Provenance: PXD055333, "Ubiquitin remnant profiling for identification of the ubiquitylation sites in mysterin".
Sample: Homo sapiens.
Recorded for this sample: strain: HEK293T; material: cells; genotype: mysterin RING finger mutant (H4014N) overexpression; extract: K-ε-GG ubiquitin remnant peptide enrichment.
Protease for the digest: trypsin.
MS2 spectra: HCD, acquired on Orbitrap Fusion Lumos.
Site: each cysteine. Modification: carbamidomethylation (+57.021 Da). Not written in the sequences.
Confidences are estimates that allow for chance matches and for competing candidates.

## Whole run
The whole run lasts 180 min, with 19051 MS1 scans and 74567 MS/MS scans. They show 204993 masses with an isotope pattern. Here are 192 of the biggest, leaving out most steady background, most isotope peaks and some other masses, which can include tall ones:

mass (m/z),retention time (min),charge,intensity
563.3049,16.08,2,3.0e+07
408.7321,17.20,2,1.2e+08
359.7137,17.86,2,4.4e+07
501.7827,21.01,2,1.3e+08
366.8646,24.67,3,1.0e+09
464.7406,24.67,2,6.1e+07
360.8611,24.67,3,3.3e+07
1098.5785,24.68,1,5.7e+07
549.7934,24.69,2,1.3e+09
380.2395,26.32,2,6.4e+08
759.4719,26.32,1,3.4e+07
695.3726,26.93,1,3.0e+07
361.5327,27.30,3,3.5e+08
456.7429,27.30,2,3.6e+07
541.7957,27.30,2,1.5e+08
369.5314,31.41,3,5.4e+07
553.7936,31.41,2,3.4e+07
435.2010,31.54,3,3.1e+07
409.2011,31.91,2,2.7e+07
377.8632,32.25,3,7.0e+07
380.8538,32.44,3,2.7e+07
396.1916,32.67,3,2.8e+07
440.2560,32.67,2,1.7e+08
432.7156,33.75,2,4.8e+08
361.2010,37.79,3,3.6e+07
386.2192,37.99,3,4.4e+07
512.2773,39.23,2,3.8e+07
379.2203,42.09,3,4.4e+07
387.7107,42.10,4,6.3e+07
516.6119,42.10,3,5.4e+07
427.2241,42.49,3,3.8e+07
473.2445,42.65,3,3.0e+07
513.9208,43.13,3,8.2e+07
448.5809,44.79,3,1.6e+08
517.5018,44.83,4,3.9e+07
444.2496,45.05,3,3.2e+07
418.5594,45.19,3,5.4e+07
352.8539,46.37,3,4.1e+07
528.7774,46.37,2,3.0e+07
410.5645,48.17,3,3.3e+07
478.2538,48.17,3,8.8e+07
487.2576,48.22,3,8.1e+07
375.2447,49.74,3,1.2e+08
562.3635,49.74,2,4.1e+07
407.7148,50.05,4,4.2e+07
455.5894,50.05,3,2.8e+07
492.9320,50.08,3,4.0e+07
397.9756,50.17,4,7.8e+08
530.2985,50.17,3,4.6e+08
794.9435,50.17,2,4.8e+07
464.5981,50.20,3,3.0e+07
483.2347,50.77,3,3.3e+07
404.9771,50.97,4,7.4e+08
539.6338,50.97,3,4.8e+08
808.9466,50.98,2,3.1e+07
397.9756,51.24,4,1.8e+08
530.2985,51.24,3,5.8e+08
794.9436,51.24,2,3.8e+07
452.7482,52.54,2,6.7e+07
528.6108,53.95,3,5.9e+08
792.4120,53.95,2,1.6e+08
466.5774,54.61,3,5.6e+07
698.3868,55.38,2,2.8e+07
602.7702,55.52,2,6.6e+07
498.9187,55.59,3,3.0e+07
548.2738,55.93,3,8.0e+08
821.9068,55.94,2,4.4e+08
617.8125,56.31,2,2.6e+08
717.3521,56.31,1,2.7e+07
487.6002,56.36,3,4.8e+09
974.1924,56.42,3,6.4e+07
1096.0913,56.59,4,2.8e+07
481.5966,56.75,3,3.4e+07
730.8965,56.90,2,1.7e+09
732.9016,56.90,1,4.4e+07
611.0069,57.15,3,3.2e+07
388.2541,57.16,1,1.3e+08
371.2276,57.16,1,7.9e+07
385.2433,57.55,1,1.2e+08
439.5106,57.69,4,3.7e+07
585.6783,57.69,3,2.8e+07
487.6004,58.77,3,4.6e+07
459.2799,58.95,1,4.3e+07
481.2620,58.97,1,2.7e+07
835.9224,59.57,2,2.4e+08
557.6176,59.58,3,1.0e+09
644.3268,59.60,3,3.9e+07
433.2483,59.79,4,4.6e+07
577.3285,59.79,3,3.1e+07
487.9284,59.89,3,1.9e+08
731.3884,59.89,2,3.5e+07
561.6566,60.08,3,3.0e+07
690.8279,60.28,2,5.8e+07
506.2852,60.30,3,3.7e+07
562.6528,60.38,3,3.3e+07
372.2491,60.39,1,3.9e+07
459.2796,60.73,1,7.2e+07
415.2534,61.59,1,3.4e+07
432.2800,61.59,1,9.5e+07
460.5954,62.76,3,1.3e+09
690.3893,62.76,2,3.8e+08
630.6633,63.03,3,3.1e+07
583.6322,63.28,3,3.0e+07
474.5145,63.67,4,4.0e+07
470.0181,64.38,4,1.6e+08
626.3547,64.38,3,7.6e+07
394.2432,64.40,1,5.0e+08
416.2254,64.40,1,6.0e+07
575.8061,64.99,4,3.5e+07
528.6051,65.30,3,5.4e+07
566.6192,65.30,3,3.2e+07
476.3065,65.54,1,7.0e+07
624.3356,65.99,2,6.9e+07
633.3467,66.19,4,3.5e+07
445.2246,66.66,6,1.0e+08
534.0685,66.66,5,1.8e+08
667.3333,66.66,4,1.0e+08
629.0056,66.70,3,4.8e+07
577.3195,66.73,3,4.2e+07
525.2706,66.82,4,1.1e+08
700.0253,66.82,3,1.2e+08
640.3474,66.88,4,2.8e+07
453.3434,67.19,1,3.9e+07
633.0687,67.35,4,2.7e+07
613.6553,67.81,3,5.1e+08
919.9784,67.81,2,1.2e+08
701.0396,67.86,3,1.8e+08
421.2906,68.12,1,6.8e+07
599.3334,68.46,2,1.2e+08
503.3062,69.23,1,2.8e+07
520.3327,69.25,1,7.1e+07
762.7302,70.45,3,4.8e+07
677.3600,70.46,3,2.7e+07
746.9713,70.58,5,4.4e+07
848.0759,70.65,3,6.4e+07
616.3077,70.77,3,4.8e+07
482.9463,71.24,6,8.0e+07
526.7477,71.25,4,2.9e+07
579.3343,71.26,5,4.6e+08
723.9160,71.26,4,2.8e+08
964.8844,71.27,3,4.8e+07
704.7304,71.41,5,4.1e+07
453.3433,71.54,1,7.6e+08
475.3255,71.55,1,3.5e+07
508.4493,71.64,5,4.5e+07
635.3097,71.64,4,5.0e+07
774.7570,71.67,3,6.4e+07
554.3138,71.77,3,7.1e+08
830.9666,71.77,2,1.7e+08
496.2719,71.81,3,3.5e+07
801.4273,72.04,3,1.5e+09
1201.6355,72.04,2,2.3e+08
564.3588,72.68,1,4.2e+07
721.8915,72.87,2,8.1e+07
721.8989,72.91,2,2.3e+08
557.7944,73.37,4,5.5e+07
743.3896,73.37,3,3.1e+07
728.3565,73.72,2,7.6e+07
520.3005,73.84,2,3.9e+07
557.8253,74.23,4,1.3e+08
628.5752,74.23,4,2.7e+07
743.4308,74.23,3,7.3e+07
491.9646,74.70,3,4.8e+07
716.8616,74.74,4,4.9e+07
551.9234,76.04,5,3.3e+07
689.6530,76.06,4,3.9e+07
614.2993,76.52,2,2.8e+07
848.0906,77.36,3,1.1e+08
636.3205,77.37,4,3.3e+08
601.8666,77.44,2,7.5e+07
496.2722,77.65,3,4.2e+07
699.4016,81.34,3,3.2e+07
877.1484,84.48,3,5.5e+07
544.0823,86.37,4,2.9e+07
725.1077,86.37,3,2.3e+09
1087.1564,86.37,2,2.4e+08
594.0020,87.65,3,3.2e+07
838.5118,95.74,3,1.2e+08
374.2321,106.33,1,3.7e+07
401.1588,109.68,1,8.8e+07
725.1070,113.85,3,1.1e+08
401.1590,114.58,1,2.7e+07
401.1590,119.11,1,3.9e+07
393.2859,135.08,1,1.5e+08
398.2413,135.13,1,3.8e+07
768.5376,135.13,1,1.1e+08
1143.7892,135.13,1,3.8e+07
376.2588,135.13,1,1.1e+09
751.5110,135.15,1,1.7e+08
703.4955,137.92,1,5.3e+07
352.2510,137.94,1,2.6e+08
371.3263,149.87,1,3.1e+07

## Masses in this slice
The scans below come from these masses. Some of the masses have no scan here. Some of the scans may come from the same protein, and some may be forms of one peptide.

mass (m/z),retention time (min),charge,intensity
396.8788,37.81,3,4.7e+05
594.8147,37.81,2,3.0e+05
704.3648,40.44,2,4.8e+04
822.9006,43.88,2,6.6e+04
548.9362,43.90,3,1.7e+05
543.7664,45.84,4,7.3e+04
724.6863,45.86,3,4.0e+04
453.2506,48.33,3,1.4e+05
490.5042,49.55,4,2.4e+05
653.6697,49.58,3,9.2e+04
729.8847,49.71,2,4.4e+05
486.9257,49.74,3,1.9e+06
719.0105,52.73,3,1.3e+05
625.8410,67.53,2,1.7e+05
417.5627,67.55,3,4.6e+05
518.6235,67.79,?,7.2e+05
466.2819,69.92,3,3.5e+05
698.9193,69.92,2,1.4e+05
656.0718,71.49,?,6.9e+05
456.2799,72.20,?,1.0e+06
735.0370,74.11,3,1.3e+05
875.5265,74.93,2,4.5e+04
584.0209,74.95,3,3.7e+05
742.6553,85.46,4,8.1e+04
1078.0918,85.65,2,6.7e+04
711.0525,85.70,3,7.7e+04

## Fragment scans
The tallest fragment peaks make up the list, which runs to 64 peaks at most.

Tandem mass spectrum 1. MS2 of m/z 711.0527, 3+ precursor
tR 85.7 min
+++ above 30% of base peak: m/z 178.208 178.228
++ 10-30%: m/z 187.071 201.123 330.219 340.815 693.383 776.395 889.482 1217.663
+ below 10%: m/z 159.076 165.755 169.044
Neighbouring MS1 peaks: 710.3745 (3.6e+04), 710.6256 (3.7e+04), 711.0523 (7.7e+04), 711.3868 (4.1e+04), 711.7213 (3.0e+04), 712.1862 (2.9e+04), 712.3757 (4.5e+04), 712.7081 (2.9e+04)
Proposed peptide: DAVTSVK(+114.04)VSQLLCLENIK
Match probability: 60%
Competing matches: -
Fragment ions: 776.395 is y6, 889.482 is y7, 1217.663 is y10, 187.071 is b2, 159.076 is a2

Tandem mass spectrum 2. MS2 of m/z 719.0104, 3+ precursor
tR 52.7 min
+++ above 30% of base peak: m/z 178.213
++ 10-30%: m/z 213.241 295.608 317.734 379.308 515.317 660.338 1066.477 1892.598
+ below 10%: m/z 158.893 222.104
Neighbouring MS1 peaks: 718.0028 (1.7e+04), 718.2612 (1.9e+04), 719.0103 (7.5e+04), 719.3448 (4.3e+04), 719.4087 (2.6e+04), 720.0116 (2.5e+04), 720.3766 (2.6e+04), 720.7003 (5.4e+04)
Proposed peptide: (-17.03)-QK(+114.04)QASHAQLGDAYDQEIR
Match probability: 60%
Competing matches: -
Fragment ions: 660.338 is y5, 1066.477 is y9

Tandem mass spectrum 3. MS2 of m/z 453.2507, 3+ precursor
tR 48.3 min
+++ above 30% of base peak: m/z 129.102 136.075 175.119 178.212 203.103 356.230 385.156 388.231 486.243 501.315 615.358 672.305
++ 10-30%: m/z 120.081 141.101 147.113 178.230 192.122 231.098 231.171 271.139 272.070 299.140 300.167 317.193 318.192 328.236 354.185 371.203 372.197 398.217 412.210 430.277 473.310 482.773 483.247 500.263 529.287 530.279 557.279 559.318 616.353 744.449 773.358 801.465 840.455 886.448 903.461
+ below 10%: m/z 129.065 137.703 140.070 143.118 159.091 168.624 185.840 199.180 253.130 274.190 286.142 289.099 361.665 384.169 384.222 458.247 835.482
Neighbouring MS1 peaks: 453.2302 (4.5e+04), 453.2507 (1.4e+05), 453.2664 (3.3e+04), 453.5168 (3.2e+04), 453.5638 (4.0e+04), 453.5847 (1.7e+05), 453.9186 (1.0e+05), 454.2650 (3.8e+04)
Proposed peptide: QCLVK(+114.04)NINVR
Match probability: 99%
Competing matches: -
Fragment ions: 175.119 is y1, 274.190 is y2, 388.231 is y3, 501.315 is y4, 615.358 is y5, 289.099 is b2, 372.197 is b5++, 371.203 is y3-NH3, 272.070 is b2-NH3, 384.169 is b3-H2O, 385.156 is b3-NH3

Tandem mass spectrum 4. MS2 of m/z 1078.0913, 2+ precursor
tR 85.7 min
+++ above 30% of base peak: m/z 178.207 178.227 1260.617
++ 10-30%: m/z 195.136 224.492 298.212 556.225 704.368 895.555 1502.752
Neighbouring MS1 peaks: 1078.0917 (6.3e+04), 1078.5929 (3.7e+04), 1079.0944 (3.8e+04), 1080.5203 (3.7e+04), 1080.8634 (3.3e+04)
Proposed peptide: ALLLELK(+114.04)GLQEEPVEGFR
Match probability: 60%
Competing matches: -
Fragment ions: 704.368 is y6, 1260.617 is y11, 1502.752 is y12, 298.212 is b3, 895.555 is b7

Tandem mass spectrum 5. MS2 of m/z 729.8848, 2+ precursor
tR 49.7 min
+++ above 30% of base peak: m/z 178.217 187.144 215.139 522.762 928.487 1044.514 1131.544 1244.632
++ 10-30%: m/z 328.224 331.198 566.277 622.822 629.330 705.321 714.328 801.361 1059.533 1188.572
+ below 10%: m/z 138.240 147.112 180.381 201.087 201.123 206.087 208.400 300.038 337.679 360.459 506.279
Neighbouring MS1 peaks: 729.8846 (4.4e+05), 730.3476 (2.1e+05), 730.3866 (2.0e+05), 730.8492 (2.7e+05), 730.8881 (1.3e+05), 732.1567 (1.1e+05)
Proposed peptide: TILSPK(+114.04)NMEPSK
Match probability: 99%
Competing matches: -
Fragment ions: 147.112 is y1, 331.198 is y3, 705.321 is y6, 1044.514 is y8, 522.762 is y8++, 1131.544 is y9, 566.277 is y9++, 1244.632 is y10, 622.822 is y10++, 215.139 is b2, 328.224 is b3, 187.144 is a2, 201.123 is internal LS, 714.328 is internal PK(+114.04)NME

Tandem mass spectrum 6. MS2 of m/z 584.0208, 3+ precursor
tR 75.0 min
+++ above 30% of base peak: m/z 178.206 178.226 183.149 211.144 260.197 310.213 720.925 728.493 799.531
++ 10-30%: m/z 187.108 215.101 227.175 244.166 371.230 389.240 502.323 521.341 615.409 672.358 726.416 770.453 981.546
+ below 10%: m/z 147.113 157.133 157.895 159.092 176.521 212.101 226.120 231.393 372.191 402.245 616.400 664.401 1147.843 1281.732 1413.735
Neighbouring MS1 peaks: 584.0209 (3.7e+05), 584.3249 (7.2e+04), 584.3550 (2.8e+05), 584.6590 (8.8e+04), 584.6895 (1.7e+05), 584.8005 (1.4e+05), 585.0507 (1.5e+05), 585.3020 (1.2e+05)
Proposed peptide: PLVPSSQK(+114.04)ALLLELK
Match probability: 99%
Competing matches: -
Fragment ions: 147.113 is y1, 260.197 is y2, 389.240 is y3, 502.323 is y4, 615.409 is y5, 728.493 is y6, 799.531 is y7, 521.341 is y8++, 720.925 is y12++, 770.453 is y13++, 211.144 is b2, 310.213 is b3, 371.230 is y3-H2O, 183.149 is a2, 227.175 is internal LL

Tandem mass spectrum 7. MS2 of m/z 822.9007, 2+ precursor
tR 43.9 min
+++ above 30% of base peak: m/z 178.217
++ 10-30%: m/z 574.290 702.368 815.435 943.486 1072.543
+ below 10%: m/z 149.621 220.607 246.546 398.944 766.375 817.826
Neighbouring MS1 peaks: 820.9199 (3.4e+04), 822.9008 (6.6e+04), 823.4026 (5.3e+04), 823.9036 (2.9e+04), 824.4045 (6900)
Proposed peptide: SNEK(+114.04)EQLQGLNDR
Match probability: 90%
Competing matches: -
Fragment ions: 574.290 is y5, 815.435 is y7, 943.486 is y8, 1072.543 is y9

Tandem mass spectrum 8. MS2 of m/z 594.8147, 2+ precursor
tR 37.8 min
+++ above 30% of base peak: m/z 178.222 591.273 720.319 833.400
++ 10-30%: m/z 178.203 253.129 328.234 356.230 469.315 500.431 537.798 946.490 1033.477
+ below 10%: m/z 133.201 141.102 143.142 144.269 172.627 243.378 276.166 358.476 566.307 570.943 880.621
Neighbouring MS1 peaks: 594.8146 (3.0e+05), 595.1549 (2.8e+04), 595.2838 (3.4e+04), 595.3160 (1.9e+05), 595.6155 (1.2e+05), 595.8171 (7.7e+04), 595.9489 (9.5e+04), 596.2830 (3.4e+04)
Proposed peptide: K(+114.04)LLEGEETR
Match probability: 99%
Competing matches: -
Fragment ions: 276.166 is y2, 591.273 is y5, 720.319 is y6, 833.400 is y7, 946.490 is y8, 356.230 is b2, 469.315 is b3, 328.234 is a2

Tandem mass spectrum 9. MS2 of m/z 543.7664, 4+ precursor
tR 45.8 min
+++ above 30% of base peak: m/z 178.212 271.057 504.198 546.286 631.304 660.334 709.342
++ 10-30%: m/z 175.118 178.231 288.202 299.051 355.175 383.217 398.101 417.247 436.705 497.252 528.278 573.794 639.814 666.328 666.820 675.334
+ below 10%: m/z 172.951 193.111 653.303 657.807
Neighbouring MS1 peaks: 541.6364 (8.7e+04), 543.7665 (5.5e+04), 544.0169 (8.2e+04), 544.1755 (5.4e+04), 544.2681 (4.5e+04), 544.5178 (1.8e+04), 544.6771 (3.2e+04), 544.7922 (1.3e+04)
Proposed peptide: QK(+114.04)QASHAQLGDAYDQEIR
Match probability: 90%
Competing matches: -
Fragment ions: 175.118 is y1, 288.202 is y2, 417.247 is y3, 660.334 is y5, 497.252 is b8++, 639.814 is b11++, 675.334 is b12++, 528.278 is y4-NH3, 573.794 is b10-NH3++, 631.304 is b11-NH3++, 666.328 is b12-H2O++, 666.820 is b12-NH3++

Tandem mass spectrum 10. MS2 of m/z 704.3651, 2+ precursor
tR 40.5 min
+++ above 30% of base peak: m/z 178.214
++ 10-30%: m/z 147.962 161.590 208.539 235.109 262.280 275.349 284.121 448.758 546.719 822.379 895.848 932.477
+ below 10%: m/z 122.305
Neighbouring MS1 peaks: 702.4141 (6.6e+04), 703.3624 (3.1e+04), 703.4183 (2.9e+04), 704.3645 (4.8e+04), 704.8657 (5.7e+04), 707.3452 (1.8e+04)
Proposed peptide: YALQSAAGK(+114.04)DAAK
Match probability: 55%
Competing matches: YALQSAAGKDAAK(+114.04) (5%)
Positional isomers that this scan does not fully resolve.
Fragment ions for the first candidate: 932.477 is y9, 235.109 is b2

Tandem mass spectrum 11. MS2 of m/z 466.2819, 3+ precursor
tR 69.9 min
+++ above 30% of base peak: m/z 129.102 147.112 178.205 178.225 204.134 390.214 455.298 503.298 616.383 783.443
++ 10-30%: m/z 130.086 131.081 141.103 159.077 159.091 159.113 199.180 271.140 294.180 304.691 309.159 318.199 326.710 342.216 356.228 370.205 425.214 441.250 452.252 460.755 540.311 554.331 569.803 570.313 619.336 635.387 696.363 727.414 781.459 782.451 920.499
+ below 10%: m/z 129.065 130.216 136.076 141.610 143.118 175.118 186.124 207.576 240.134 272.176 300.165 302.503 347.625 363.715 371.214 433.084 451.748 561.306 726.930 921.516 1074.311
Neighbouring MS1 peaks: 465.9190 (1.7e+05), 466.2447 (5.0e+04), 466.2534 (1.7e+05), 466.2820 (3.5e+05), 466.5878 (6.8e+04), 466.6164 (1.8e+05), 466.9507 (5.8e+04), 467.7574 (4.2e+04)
Proposed peptide: IK(+114.04)VPTQIIWGK
Match probability: 99%
Competing matches: -
Fragment ions: 147.112 is y1, 204.134 is y2, 390.214 is y3, 503.298 is y4, 616.383 is y5, 356.228 is b2, 455.298 is b3, 781.459 is b6, 129.102 is y1-H2O, 130.086 is y1-NH3, 186.124 is y2-H2O, 727.414 is y6-NH3, 635.387 is b5-H2O, 318.199 is b5-H2O++, 540.311 is internal K(+114.04)VPT, 159.091 is immonium W

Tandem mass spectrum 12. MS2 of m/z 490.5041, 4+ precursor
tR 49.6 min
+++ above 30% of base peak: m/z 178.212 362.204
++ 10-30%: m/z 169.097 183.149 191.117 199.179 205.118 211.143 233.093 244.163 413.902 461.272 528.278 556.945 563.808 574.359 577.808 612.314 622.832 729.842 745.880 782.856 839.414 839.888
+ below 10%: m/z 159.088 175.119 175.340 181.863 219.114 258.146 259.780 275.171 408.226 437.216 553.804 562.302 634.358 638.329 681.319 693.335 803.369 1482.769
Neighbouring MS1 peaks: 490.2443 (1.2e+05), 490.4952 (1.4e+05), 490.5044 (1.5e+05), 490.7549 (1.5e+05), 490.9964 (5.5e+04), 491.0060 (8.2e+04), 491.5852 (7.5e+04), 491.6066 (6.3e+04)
Proposed peptide: ALHDTGK(+114.04)FTDGQLVSQK
Match probability: 90%
Competing matches: -
Fragment ions: 275.171 is y2, 362.204 is y3, 461.272 is y4, 574.359 is y5, 437.216 is b4, 219.114 is b4++, 693.335 is b12++, 258.146 is y2-NH3

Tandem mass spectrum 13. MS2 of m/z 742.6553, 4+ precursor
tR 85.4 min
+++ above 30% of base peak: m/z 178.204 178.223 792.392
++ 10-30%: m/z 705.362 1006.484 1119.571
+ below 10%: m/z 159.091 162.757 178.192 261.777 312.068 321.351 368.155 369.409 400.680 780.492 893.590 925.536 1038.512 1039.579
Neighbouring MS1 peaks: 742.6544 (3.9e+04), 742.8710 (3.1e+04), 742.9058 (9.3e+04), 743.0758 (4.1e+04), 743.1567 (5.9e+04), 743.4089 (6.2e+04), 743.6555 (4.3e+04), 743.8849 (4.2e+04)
Proposed peptide: IKVPTQIIWGK(+114.04)QDQVLDVSGADMLAK
Match probability: 55%
Competing matches: -
Fragment ions: 705.362 is y7, 792.392 is y8, 1006.484 is y10, 1119.571 is y11, 780.492 is b7, 893.590 is b8, 159.091 is immonium W

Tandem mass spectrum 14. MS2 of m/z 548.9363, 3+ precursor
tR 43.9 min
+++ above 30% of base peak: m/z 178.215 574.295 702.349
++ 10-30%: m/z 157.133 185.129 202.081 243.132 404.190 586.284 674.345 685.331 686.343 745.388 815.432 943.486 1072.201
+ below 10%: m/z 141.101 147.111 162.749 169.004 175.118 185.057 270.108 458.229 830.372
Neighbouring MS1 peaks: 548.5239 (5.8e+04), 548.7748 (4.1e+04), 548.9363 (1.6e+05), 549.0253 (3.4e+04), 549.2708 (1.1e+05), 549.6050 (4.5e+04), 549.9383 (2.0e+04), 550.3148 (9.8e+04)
Same neutral mass as scan 7, in a different charge state and at about the same time. The peaks in common include scan 7's y5, y7 and y8.
Proposed peptide: SNEK(+114.04)EQLQGLNDR
Match probability: 99%
Competing matches: -
Fragment ions: 175.118 is y1, 404.190 is y3, 574.295 is y5, 702.349 is y6, 815.432 is y7, 943.486 is y8, 202.081 is b2, 830.372 is b6, 685.331 is y6-NH3, 185.057 is b2-NH3

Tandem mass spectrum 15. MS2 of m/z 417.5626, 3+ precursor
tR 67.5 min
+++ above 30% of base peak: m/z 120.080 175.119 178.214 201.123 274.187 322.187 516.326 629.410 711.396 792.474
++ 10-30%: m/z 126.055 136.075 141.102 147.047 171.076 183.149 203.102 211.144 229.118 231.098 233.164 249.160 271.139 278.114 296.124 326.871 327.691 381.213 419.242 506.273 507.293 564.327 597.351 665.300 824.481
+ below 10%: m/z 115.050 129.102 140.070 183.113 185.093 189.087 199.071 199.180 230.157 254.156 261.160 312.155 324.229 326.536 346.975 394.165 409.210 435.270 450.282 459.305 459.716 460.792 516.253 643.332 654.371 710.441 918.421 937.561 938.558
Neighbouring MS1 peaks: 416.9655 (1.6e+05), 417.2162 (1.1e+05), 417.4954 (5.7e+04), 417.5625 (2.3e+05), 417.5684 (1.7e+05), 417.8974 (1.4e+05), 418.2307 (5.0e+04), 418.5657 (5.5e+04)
Proposed peptide: DLTEYLK(+114.04)VR
Match probability: 99%
Competing matches: -
Fragment ions: 175.119 is y1, 274.187 is y2, 516.326 is y3, 629.410 is y4, 792.474 is y5, 229.118 is b2, 312.155 is b3-H2O, 201.123 is a2, 136.075 is immonium Y

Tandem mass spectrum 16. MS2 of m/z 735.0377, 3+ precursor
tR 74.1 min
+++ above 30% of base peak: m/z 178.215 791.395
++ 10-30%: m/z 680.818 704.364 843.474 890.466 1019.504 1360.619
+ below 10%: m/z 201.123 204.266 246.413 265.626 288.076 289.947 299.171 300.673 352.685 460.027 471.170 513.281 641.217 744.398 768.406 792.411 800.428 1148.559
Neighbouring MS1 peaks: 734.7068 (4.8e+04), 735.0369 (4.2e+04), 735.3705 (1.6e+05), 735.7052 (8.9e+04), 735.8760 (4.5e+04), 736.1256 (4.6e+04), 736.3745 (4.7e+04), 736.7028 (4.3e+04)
Proposed peptide: TTK(+114.04)LWVPDEEVSPETMVK
Match probability: 90%
Competing matches: -
Fragment ions: 704.364 is y6, 352.685 is y6++, 791.395 is y7, 890.466 is y8, 1019.504 is y9, 1148.559 is y10, 1360.619 is y12, 680.818 is y12++, 744.398 is b5, 843.474 is b6, 471.170 is internal PDEE

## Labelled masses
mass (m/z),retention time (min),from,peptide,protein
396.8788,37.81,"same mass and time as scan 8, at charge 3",K(+114.04)LLEGEETR,NEFM (or a close relative)
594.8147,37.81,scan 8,K(+114.04)LLEGEETR,NEFM (or a close relative)
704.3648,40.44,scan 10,YALQSAAGK(+114.04)DAAK (uncertain),"PDS5B, if the peptide is right"
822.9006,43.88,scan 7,SNEK(+114.04)EQLQGLNDR,NEFM
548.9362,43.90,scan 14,SNEK(+114.04)EQLQGLNDR,NEFM
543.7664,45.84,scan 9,QK(+114.04)QASHAQLGDAYDQEIR,NEFM
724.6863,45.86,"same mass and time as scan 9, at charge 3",QK(+114.04)QASHAQLGDAYDQEIR,NEFM
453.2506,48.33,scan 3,QCLVK(+114.04)NINVR,PDS5B
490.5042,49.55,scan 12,ALHDTGK(+114.04)FTDGQLVSQK,EGLN1
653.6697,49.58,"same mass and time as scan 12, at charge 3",ALHDTGK(+114.04)FTDGQLVSQK,EGLN1
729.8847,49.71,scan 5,TILSPK(+114.04)NMEPSK,SLC7A1
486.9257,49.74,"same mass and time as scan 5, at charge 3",TILSPK(+114.04)NMEPSK,SLC7A1
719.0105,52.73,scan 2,(-17.03)-QK(+114.04)QASHAQLGDAYDQEIR (uncertain),"NEFM, if the peptide is right"
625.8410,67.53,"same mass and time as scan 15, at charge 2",DLTEYLK(+114.04)VR,PDS5B (or a close relative)
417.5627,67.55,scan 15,DLTEYLK(+114.04)VR,PDS5B (or a close relative)
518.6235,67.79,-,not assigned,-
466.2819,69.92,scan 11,IK(+114.04)VPTQIIWGK,ABHD6
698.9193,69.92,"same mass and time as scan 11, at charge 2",IK(+114.04)VPTQIIWGK,ABHD6
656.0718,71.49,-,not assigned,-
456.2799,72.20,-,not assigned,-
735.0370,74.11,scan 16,TTK(+114.04)LWVPDEEVSPETMVK,PDS5B
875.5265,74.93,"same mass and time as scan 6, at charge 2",PLVPSSQK(+114.04)ALLLELK,CDC34
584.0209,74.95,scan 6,PLVPSSQK(+114.04)ALLLELK,CDC34
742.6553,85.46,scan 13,IKVPTQIIWGK(+114.04)QDQVLDVSGADMLAK (uncertain),"ABHD6, if the peptide is right"
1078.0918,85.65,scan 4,ALLLELK(+114.04)GLQEEPVEGFR (uncertain),"CDC34, if the peptide is right"
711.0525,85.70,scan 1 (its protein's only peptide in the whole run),DAVTSVK(+114.04)VSQLLCLENIK (uncertain),"ARL6, if the peptide is right (rests on one peptide)"

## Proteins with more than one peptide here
- Scans 3, 15 and 16: 3 peptides of Sister chromatid cohesion protein PDS5 homolog B (PDS5B, Q9NTI5). These scans cover residues 350-358, 808-825 and 960-969 of its 1447 residues. 1 of the peptides could also come from a close relative. Scan 10 may belong here too.
- Scans 7, 8, 9 and 14: 3 peptides of Neurofilament medium polypeptide (NEFM, P07197). These scans cover residues 99-111, 138-155 and 403-411 of its 916 residues. 1 of the peptides could also come from a close relative. Scan 2 may belong here too.